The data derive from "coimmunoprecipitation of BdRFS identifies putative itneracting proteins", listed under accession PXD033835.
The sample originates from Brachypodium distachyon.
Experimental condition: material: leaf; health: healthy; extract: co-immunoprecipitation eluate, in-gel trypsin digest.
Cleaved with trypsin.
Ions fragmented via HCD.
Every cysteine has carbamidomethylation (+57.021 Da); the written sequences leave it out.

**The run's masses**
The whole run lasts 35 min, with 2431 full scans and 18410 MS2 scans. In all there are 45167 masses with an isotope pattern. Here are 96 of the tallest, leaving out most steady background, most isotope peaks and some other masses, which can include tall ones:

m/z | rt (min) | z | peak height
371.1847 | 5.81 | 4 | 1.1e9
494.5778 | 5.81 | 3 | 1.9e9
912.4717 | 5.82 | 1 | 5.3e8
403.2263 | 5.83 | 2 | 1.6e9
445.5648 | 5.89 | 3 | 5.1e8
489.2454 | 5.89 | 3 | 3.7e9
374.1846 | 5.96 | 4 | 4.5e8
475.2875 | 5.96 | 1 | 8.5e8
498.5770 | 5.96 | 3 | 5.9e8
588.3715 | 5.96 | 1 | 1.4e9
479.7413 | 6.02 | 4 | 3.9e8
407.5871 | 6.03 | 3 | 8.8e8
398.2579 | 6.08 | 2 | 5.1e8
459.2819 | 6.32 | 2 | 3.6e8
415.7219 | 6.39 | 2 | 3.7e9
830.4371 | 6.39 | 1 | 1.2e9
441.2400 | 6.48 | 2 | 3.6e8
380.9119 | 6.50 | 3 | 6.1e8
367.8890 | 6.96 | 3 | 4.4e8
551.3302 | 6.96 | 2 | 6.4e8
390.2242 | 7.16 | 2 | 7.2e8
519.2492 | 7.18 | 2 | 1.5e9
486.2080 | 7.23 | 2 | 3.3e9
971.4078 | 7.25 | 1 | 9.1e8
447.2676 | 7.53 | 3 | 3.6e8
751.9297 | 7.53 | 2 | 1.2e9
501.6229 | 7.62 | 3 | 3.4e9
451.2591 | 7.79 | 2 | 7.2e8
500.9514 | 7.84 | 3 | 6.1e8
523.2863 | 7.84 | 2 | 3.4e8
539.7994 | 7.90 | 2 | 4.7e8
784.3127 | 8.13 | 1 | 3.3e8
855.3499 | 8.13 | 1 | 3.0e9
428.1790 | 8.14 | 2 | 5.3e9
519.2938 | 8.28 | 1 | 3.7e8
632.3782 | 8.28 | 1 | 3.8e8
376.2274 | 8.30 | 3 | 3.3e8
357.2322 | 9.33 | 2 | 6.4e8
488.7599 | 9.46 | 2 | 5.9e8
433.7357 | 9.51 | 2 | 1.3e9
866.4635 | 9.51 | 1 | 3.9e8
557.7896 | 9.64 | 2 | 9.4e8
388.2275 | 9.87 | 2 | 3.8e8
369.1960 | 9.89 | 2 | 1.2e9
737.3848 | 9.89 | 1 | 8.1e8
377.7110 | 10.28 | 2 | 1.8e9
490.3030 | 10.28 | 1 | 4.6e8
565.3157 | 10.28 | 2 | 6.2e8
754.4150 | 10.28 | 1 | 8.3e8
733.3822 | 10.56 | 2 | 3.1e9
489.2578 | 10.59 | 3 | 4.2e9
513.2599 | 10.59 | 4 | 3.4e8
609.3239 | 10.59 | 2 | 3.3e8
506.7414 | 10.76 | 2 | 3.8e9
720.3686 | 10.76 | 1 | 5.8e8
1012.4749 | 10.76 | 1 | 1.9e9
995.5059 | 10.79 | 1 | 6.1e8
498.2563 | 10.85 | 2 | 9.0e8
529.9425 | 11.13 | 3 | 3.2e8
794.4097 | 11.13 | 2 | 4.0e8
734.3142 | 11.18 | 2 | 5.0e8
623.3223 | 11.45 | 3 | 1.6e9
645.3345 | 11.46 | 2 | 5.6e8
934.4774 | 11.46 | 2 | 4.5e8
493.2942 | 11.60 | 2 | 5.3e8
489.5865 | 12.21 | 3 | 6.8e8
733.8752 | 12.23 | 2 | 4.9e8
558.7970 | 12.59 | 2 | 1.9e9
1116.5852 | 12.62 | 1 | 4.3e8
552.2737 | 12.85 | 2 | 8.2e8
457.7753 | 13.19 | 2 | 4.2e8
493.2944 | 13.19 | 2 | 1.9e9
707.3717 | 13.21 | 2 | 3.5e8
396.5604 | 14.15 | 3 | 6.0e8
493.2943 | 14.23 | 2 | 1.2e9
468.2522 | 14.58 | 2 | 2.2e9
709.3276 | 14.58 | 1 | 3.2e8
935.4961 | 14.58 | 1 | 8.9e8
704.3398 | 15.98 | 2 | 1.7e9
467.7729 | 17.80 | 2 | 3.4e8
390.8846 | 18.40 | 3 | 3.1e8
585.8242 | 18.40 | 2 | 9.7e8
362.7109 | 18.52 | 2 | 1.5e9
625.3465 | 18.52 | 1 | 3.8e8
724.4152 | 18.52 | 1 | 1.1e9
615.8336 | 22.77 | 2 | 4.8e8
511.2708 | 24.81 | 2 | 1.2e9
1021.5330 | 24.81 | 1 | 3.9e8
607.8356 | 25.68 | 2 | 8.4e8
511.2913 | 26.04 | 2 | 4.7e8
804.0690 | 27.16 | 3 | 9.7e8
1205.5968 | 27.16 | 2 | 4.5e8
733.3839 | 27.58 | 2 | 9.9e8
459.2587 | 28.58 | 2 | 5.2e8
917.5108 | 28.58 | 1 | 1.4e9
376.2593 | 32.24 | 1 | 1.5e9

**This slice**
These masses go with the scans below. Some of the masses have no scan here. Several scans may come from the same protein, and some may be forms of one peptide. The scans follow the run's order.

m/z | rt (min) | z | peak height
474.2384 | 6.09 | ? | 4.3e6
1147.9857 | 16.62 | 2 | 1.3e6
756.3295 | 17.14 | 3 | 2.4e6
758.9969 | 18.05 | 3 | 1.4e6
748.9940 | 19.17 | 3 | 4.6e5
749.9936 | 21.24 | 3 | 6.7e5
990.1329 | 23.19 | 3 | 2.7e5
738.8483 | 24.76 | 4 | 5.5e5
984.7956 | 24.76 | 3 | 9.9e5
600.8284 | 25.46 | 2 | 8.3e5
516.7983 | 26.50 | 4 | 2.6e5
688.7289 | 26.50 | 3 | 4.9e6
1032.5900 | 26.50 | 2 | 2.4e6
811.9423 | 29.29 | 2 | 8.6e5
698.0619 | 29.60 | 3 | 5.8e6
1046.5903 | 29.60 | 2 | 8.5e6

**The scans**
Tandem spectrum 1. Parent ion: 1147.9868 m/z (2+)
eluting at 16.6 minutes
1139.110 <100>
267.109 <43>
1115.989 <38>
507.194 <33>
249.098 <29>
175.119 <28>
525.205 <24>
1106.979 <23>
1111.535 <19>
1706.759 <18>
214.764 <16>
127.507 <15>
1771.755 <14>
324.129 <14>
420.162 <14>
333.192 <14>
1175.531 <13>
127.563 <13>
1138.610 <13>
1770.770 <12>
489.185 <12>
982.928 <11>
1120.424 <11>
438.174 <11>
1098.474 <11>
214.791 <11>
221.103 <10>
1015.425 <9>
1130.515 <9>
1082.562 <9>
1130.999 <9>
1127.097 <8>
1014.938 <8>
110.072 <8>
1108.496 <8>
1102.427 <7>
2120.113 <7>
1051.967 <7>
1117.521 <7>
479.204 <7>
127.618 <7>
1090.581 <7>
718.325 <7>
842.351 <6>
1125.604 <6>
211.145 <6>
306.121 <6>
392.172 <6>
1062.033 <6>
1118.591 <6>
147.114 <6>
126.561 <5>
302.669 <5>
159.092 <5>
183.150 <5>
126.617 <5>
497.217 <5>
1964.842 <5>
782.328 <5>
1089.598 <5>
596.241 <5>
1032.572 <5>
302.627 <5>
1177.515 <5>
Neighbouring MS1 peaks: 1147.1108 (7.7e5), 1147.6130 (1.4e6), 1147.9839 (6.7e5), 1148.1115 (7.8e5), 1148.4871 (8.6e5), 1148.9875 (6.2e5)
Fragment annotation:
y1 147.114
y2 333.192
y8 1175.531
y13 1770.770
y16²⁺ 1014.938
b2 267.109
b3 324.129
b4 438.174
b5 525.205
b8 842.351
b10 1120.424
y5-NH3 782.328
y8-CH4SO 1111.535
y13-CH4SO 1706.759
y16-CH4SO²⁺ 982.928
b2-H2O 249.098
b3-H2O 306.121
b4-H2O 420.162
b5-H2O 507.194
b10-H2O 1102.427
parent-CH4SO²⁺ 1115.989
Imm-H 110.072
Imm-W 159.092
Top candidate: EHGNSPGYYDGRYW(+31.99)TM(+15.99)WK (35%)
From: a variant or close relative of Ribulose bisphosphate carboxylase small subunit, chloroplastic (LOC100840557, I1IIT7), if the peptide is right

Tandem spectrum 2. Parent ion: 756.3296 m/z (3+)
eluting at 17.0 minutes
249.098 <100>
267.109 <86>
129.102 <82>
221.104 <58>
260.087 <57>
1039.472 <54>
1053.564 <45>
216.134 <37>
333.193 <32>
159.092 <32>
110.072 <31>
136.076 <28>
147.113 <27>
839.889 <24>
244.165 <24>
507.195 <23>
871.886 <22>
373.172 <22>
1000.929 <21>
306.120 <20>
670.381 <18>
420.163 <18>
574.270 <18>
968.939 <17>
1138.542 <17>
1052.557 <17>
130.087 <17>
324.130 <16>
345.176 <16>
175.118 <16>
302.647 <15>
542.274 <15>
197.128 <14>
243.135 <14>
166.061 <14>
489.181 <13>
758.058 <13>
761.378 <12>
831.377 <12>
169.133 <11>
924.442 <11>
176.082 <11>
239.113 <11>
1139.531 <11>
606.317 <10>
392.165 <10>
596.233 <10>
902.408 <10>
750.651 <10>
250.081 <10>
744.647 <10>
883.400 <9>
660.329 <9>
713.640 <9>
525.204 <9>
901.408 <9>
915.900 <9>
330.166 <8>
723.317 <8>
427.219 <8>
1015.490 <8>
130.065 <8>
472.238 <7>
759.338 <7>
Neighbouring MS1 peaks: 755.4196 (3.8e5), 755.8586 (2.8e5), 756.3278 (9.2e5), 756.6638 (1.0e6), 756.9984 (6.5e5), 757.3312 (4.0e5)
Fragment annotation:
y1 147.113
y2 333.193
y8²⁺ 574.270
y13²⁺ 871.886
y16²⁺ 1000.929
b2 267.109
b3 324.130
b5 525.204
y1-H2O 129.102
y1-NH3 130.087
y8-CH4SO²⁺ 542.274
y13-CH4SO²⁺ 839.889
y16-CH4SO²⁺ 968.939
b2-H2O 249.098
b3-H2O 306.120
b4-H2O 420.163
b5-H2O 507.195
a2 239.113
parent-NH3³⁺ 750.651
internal-PGYYD 596.233
Imm-H 110.072
Imm-Y 136.076
Imm-W 159.092
Top candidate: EHGNSPGYYDGRYW(+3.99)TM(+15.99)WK (35%)
From: a variant or close relative of Ribulose bisphosphate carboxylase small subunit, chloroplastic (LOC100840557, I1IIT7), if the peptide is right

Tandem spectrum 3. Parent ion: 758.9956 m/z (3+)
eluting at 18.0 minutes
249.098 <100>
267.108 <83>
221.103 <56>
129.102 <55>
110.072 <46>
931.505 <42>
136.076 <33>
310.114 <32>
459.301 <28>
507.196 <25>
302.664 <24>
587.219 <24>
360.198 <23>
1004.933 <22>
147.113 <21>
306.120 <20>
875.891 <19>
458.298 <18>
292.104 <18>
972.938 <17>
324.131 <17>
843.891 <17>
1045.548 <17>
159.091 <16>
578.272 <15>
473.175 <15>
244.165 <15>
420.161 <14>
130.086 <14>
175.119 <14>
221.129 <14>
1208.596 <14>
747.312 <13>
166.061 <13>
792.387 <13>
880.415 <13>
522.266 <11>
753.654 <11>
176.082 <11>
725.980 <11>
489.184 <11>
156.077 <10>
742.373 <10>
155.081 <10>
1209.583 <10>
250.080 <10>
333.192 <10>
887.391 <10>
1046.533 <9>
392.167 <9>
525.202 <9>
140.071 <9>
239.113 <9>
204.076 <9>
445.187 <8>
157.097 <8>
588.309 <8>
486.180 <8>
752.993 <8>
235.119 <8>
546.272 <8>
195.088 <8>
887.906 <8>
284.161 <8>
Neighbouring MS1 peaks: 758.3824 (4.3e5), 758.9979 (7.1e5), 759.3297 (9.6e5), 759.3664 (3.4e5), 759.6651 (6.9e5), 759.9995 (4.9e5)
Fragment annotation:
y1 147.113
y2 333.192
y8²⁺ 578.272
y13²⁺ 875.891
y16²⁺ 1004.933
b2 267.108
b3 324.131
b5 525.202
y1-H2O 129.102
y1-NH3 130.086
b2-H2O 249.098
b3-H2O 306.120
b4-H2O 420.161
b5-H2O 507.196
a2 239.113
parent-H2O³⁺ 752.993
internal-PG 155.081
internal-HG 195.088
Imm-H 110.072
Imm-Y 136.076
Imm-W 159.091
Top candidate: EHGNSPGYYDGRYWT(+27.99)MWK (35%)
From: a variant or close relative of Ribulose bisphosphate carboxylase small subunit, chloroplastic (LOC100840557, I1IIT7), if the peptide is right

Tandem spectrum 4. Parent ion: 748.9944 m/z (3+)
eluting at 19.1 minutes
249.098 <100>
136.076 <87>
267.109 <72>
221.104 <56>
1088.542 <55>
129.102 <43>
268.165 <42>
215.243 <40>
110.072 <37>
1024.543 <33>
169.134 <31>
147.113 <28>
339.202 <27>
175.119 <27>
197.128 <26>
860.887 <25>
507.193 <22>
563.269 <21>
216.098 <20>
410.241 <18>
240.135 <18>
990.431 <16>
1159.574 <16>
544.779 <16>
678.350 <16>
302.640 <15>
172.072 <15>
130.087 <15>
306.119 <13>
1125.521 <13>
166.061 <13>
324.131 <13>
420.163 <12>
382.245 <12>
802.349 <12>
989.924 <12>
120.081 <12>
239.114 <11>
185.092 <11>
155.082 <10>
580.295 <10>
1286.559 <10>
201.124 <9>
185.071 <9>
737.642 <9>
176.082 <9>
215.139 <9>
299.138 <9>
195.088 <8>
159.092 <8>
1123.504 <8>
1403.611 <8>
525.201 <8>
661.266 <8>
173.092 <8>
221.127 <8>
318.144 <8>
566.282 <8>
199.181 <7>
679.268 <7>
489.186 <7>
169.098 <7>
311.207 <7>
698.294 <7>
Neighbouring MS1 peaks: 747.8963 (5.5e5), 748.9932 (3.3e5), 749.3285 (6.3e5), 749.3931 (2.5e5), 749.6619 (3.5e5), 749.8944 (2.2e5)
Fragment annotation:
y1 147.113
y4 563.269
y8 1125.521
y10 1403.611
y13²⁺ 860.887
y16²⁺ 989.924
b2 267.109
b3 324.131
b5 525.201
b7 679.268
y1-H2O 129.102
y1-NH3 130.087
b2-H2O 249.098
b3-H2O 306.119
b4-H2O 420.163
b5-H2O 507.193
b7-H2O 661.266
a2 239.114
internal-PG 155.082
internal-GN 172.072
internal-SP 185.092
internal-HG 195.088
internal-PGY 318.144
Imm-H 110.072
Imm-Y 136.076
Imm-W 159.092
y16²⁺+i 990.431
Top candidate: EHGNSPGYYDGRYWT(-18.01)M(+15.99)WK (35%)
From: a variant or close relative of Ribulose bisphosphate carboxylase small subunit, chloroplastic (LOC100840557, I1IIT7), if the peptide is right

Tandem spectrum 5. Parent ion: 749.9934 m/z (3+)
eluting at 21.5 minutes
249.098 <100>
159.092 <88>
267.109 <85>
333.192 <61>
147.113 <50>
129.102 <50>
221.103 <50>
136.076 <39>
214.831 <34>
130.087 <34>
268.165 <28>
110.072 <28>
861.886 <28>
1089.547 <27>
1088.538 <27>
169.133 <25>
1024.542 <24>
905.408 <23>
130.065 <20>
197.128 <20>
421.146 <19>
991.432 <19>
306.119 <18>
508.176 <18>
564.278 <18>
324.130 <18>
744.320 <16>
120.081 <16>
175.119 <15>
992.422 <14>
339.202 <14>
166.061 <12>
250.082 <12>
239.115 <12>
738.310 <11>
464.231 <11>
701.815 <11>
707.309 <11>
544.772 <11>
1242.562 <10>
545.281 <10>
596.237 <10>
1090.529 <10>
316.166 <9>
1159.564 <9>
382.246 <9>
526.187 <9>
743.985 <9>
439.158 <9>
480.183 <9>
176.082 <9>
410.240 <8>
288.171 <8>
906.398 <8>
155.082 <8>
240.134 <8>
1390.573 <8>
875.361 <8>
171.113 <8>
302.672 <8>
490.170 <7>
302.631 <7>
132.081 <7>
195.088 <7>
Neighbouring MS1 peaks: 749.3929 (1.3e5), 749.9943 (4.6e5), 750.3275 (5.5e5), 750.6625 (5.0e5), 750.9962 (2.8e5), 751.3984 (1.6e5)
Fragment annotation:
y1 147.113
y2 333.192
y3 464.231
y8²⁺ 564.278
y9 1242.562
y13²⁺ 861.886
y14²⁺ 905.408
y16²⁺ 991.432
b2 267.109
b3 324.130
b4 439.158
b5 526.187
y1-H2O 129.102
y1-NH3 130.087
y2-NH3 316.166
b2-H2O 249.098
b3-H2O 306.119
b4-H2O 421.146
b5-H2O 508.176
a2 239.115
parent-H2O³⁺ 743.985
parent-NH3³⁺ 744.320
internal-PG 155.082
internal-HG 195.088
internal-PGYYD 596.237
Imm-H 110.072
Imm-Y 136.076
Imm-W 159.092
Top candidate: EHGN(+0.98)SPGYYDGRYWTMWK (99%)
From: a variant or close relative of Ribulose bisphosphate carboxylase small subunit, chloroplastic (LOC100840557, I1IIT7)

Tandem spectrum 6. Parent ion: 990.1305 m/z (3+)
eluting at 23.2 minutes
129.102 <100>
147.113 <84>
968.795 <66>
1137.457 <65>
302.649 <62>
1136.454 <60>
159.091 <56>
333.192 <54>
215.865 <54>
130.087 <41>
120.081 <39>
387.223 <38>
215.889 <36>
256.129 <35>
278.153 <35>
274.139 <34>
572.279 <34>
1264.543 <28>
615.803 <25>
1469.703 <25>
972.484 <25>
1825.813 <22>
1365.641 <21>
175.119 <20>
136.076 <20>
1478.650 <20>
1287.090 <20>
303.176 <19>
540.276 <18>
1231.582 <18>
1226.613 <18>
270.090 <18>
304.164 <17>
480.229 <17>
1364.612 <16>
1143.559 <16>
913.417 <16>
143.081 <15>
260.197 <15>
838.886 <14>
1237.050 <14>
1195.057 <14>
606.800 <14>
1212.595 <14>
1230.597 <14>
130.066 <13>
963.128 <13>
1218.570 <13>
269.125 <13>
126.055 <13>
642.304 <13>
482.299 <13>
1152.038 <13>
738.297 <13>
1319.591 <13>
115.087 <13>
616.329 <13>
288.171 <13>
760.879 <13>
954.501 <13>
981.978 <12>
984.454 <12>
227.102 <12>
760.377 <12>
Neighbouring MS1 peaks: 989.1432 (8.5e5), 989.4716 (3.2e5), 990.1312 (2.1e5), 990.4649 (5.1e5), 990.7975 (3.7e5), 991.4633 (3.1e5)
Fragment annotation:
y1 147.113
y2 333.192
y3 480.229
b3 304.164
b10 1143.559
b10²⁺ 572.279
b11 1230.597
b11²⁺ 615.803
b16 1825.813
b16²⁺ 913.417
y1-NH3 130.087
b8-H2O 954.501
b11-H2O 1212.595
b11-H2O²⁺ 606.800
a2 129.102
parent-CH4SO³⁺ 968.795
parent-NH3³⁺ 984.454
Imm-F 120.081
Imm-Y 136.076
Imm-W 159.091
Top candidate: VGFVFREHGNSPGYYDGRYWTM(+15.99)WK (90%)
From: a variant or close relative of Ribulose bisphosphate carboxylase small subunit, chloroplastic (LOC100840557, I1IIT7)

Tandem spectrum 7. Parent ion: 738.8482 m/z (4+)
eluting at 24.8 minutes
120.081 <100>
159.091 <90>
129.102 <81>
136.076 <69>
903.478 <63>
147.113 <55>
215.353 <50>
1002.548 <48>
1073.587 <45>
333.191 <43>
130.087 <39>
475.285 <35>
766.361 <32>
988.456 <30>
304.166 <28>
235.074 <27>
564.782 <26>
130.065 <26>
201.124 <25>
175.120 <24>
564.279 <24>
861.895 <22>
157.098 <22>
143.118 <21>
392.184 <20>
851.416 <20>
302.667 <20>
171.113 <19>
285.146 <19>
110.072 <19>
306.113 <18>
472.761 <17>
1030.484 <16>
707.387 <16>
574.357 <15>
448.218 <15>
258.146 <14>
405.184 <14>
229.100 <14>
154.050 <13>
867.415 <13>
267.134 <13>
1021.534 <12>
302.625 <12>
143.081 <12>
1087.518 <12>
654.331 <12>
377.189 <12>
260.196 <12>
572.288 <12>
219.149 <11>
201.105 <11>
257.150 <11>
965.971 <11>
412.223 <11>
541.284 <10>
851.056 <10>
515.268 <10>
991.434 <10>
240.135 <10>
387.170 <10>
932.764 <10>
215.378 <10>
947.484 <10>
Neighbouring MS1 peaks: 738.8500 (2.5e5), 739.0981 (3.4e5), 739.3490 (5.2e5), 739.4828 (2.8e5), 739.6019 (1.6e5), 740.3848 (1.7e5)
Relative to scan 6, the neutral mass is about 16.01 Da lighter. Recurring here: scan 6's b3, b10²⁺, y1 and y2.
Fragment annotation:
y1 147.113
y2 333.191
y8²⁺ 564.279
y13²⁺ 861.895
y22³⁺ 932.764
b2 157.098
b3 304.166
b9²⁺ 515.268
b10²⁺ 572.288
y1-NH3 130.087
a2 129.102
Imm-H 110.072
Imm-F 120.081
Imm-Y 136.076
Imm-W 159.091
y8²⁺+i 564.782
Top candidate: VGFVFREHGNSPGYYDGRYWTMWK (90%)
From: a variant or close relative of Ribulose bisphosphate carboxylase small subunit, chloroplastic (LOC100840557, I1IIT7)

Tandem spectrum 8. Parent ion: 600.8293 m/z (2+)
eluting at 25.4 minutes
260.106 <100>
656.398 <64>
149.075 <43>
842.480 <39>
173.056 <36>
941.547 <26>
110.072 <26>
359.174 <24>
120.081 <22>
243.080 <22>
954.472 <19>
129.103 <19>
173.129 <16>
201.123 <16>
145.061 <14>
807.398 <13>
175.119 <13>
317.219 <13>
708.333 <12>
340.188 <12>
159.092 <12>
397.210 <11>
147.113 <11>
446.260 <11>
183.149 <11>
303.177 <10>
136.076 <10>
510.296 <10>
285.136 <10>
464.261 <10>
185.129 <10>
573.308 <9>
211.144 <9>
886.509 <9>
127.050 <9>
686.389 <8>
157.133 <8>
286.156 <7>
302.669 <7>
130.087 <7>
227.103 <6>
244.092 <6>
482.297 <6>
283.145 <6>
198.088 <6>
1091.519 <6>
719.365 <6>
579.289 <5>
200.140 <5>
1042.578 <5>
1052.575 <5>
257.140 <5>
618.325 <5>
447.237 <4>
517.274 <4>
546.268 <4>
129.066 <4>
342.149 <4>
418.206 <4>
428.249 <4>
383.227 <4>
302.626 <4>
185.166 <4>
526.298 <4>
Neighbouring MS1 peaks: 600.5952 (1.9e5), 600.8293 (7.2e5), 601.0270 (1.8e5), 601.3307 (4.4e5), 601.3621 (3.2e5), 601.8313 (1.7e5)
Fragment annotation:
y1 147.113
y3 317.219
y4 446.260
y6 656.398
y7 842.480
y8 941.547
b2 260.106
b3 359.174
y1-H2O 129.103
y1-NH3 130.087
y4-H2O 428.249
y9-NH3 1052.575
y9-H2O²⁺ 526.298
b2-NH3 243.080
b3-NH3 342.149
internal-PI-CO 183.149
internal-PI 211.144
internal-VW 286.156
internal-PIE 340.188
internal-PIEG 397.210
internal-PIEGI 510.296
Imm-W 159.092
Top candidate: MQVWPIEGIK (99%)
From: Ribulose bisphosphate carboxylase small subunit, chloroplastic (LOC100840557, I1IIT7)

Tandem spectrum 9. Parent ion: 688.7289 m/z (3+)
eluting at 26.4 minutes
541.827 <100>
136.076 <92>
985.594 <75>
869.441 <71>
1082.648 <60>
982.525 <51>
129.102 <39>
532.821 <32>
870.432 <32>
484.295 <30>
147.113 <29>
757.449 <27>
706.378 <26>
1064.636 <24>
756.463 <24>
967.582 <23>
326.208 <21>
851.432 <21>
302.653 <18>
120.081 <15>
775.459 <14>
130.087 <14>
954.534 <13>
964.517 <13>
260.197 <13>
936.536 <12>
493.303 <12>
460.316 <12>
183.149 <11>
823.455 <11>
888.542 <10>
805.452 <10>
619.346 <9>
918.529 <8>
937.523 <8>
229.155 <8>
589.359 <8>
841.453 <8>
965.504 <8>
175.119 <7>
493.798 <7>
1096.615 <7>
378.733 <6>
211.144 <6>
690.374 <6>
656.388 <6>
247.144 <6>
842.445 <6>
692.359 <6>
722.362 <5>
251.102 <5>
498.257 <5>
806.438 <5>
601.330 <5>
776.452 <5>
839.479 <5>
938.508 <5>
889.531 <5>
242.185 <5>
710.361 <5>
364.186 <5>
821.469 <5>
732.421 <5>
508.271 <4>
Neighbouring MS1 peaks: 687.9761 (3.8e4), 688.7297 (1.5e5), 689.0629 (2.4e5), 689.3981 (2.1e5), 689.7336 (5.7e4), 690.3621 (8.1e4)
Fragment annotation:
y1 147.113
y2 260.197
y4 460.316
y5 589.359
y7 775.459
y8 888.542
y9 985.594
y9²⁺ 493.303
y10 1082.648
y10²⁺ 541.827
b5 619.346
b6 706.378
b7 869.441
b8 982.525
y1-H2O 129.102
y1-NH3 130.087
y2-H2O 242.185
y7-H2O 757.449
y9-H2O 967.582
y9-H2O²⁺ 484.295
y10-H2O 1064.636
y10-H2O²⁺ 532.821
b5-H2O 601.330
b7-H2O 851.432
b8-H2O 964.517
b8-NH3 965.504
a8 954.534
internal-LP-CO 183.149
internal-LP 211.144
internal-SY 251.102
internal-LSY 364.186
Imm-F 120.081
Imm-Y 136.076
Top candidate: KFETLSYLPPLSVESLLK (99%)
From: Ribulose bisphosphate carboxylase small subunit, chloroplastic (LOC100840557, I1IIT7)

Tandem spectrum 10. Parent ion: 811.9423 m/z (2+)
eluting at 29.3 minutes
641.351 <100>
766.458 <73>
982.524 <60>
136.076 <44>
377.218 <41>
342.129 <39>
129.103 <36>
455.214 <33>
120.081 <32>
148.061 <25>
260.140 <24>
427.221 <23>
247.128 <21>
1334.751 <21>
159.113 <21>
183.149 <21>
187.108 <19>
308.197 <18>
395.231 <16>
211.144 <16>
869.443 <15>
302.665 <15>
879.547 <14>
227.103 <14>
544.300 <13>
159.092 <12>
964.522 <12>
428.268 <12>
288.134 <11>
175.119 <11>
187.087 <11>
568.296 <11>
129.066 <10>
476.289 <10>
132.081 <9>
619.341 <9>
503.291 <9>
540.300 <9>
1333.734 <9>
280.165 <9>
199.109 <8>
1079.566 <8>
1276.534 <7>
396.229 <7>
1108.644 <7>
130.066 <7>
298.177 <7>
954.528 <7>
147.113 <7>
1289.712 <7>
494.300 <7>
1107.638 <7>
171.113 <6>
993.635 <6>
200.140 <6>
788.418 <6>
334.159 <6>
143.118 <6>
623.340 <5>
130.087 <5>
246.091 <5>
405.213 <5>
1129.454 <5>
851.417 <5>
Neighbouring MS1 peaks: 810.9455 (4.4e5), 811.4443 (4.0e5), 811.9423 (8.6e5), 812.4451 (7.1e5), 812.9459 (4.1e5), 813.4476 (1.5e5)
Relative to scan 9, the neutral mass is about 441.29 Da lighter. Recurring here: scan 9's b5, b7 and b8. Shifted by that mass: that scan's y5 to 148.061 (y1 here), y7 to 334.159 (y3 here), y9 to 544.300 (y5 here), y10 to 641.351 (y6 here).
Fragment annotation:
y1 148.061
y2 247.128
y3 334.159
y5 544.300
y6 641.351
b3 405.213
b5 619.341
b7 869.443
b8 982.524
b9 1079.566
b9²⁺ 540.300
b11 1289.712
y6-H2O 623.340
b7-H2O 851.417
b8-H2O 964.522
a3 377.218
a8 954.528
internal-PLS-H2O 280.165
internal-PLS 298.177
internal-LPP 308.197
internal-PPLS 395.231
internal-PPLSV 494.300
Imm-F 120.081
Imm-Y 136.076
Top candidate: KFETLSYLPPLSVE (99%)
From: Ribulose bisphosphate carboxylase small subunit, chloroplastic (LOC100840557, I1IIT7)

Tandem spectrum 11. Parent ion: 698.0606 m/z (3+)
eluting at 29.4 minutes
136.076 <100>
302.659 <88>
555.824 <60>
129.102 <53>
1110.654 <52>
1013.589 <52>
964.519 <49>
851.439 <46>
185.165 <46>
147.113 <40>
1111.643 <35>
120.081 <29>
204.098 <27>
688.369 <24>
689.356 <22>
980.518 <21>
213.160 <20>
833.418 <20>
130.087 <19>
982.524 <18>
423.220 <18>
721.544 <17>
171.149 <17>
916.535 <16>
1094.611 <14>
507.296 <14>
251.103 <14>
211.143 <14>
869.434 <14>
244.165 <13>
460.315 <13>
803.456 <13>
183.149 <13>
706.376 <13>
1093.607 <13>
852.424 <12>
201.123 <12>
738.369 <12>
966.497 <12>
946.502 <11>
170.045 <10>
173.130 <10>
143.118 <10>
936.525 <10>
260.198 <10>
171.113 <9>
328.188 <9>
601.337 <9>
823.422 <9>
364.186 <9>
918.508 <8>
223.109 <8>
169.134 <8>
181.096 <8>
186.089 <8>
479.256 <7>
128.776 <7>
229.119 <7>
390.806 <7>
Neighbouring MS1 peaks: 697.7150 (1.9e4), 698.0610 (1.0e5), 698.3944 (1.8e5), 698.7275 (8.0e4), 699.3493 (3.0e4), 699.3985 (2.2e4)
Against scan 9, this peptide measures about 28.00 Da heavier. Recurring here: scan 9's b6, b7, b8, y1, y2 and y4. Shifted by that mass, divided by the ion's charge: scan 9's y7 to 803.456, y8 to 916.535, y9 to 1013.589, y9²⁺ to 507.296, y10 to 1110.654.
Fragment annotation:
y1 147.113
y2 260.198
y4 460.315
y7 803.456
y8 916.535
y9 1013.589
y9²⁺ 507.296
y10 1110.654
y10²⁺ 555.824
b6 706.376
b7 869.434
b8 982.524
y1-H2O 129.102
y1-NH3 130.087
y10-NH3 1093.607
b5-H2O 601.337
b6-H2O 688.369
b6-NH3 689.356
b7-H2O 851.439
b7-NH3 852.424
b8-H2O 964.519
internal-LS-CO 173.130
internal-LP-CO 183.149
internal-LS 201.123
internal-LP 211.143
internal-SY-CO 223.109
internal-LS(+27.99) 229.119
internal-SY 251.103
internal-LS(+27.99)V 328.188
internal-LSY 364.186
Imm-F 120.081
Imm-Y 136.076
y10-NH3+i 1094.611
Top candidate: KFETLSYLPPLS(+27.99)VESLLK (85%)
From: Ribulose bisphosphate carboxylase small subunit, chloroplastic (LOC100840557, I1IIT7)

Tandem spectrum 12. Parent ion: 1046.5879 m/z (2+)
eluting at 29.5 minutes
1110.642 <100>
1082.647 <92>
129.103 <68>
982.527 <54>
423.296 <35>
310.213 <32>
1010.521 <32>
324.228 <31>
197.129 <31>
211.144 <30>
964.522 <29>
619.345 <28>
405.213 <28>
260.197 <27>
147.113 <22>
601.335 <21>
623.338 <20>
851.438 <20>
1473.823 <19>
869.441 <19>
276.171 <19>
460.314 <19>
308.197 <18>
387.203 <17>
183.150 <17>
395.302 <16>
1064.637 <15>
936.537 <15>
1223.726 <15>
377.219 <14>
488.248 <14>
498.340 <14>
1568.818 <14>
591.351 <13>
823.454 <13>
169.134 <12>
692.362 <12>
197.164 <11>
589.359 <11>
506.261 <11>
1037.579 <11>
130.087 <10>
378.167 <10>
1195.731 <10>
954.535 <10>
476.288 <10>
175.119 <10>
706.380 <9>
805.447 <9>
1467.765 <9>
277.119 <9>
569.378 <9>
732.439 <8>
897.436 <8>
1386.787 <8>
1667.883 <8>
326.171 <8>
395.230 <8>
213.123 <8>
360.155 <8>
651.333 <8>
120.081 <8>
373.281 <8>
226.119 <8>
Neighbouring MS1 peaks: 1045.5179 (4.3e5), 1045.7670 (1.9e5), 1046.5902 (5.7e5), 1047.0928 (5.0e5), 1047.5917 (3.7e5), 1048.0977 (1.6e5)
Same neutral mass as scan 11, in a different charge state and at about the same time. Recurring here: scan 11's b6, b7, b8, y1, y2, y4 and y10.
Fragment annotation:
y1 147.113
y2 260.197
y3 373.281
y4 460.314
y5 589.359
y10 1110.642
y11 1223.726
y12 1386.787
y13 1473.823
b2 276.171
b3 405.213
b4 506.261
b5 619.345
b6 706.380
b7 869.441
b8 982.527
y1-H2O 129.103
y1-NH3 130.087
b3-H2O 387.203
b4-H2O 488.248
b5-H2O 601.335
b7-H2O 851.438
b8-H2O 964.522
a3 377.219
a5 591.351
a8 954.535
parent-H2O²⁺ 1037.579
internal-LP-CO 183.150
internal-LP 211.144
internal-FE 277.119
internal-LPP 308.197
internal-PLS(+27.99) 326.171
internal-FET-H2O 360.155
internal-FET 378.167
internal-PPLS(+27.99)VE 651.333
Imm-F 120.081
Top candidate: KFETLSYLPPLS(+27.99)VESLLK (80%)
From: Ribulose bisphosphate carboxylase small subunit, chloroplastic (LOC100840557, I1IIT7), if the peptide is right

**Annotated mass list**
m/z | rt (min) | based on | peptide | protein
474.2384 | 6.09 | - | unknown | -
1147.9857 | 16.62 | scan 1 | EHGNSPGYYDGRYW(+31.99)TM(+15.99)WK (only a guess) | a variant or close relative of Ribulose bisphosphate carboxylase small subunit, chloroplastic (I1IIT7), if the peptide is right
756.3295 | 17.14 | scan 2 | EHGNSPGYYDGRYW(+3.99)TM(+15.99)WK (only a guess) | a variant or close relative of Ribulose bisphosphate carboxylase small subunit, chloroplastic (I1IIT7), if the peptide is right
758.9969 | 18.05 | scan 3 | EHGNSPGYYDGRYWT(+27.99)MWK (only a guess) | a variant or close relative of Ribulose bisphosphate carboxylase small subunit, chloroplastic (I1IIT7), if the peptide is right
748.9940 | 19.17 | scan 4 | EHGNSPGYYDGRYWT(-18.01)M(+15.99)WK (only a guess) | a variant or close relative of Ribulose bisphosphate carboxylase small subunit, chloroplastic (I1IIT7), if the peptide is right
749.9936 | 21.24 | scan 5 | EHGN(+0.98)SPGYYDGRYWTMWK | a variant or close relative of Ribulose bisphosphate carboxylase small subunit, chloroplastic (I1IIT7)
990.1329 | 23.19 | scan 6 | VGFVFREHGNSPGYYDGRYWTM(+15.99)WK | a variant or close relative of Ribulose bisphosphate carboxylase small subunit, chloroplastic (I1IIT7)
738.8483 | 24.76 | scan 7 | VGFVFREHGNSPGYYDGRYWTMWK | a variant or close relative of Ribulose bisphosphate carboxylase small subunit, chloroplastic (I1IIT7)
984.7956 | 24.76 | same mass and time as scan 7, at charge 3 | VGFVFREHGNSPGYYDGRYWTMWK | a variant or close relative of Ribulose bisphosphate carboxylase small subunit, chloroplastic (I1IIT7)
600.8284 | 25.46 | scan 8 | MQVWPIEGIK | Ribulose bisphosphate carboxylase small subunit, chloroplastic (I1IIT7)
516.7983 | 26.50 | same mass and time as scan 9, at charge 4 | KFETLSYLPPLSVESLLK | Ribulose bisphosphate carboxylase small subunit, chloroplastic (I1IIT7)
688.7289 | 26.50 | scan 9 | KFETLSYLPPLSVESLLK | Ribulose bisphosphate carboxylase small subunit, chloroplastic (I1IIT7)
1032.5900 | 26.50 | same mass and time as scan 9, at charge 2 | KFETLSYLPPLSVESLLK | Ribulose bisphosphate carboxylase small subunit, chloroplastic (I1IIT7)
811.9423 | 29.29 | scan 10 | KFETLSYLPPLSVE | Ribulose bisphosphate carboxylase small subunit, chloroplastic (I1IIT7)
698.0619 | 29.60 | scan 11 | KFETLSYLPPLS(+27.99)VESLLK | Ribulose bisphosphate carboxylase small subunit, chloroplastic (I1IIT7)
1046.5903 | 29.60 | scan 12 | KFETLSYLPPLS(+27.99)VESLLK (uncertain) | Ribulose bisphosphate carboxylase small subunit, chloroplastic (I1IIT7), if the peptide is right

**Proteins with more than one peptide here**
- Scans 5, 6, 7, 8, 9, 10 and 11: 5 peptides of Ribulose bisphosphate carboxylase small subunit, chloroplastic (LOC100840557, I1IIT7) or of its close relatives. Scans 1, 2, 3, 4 and 12 may belong here too.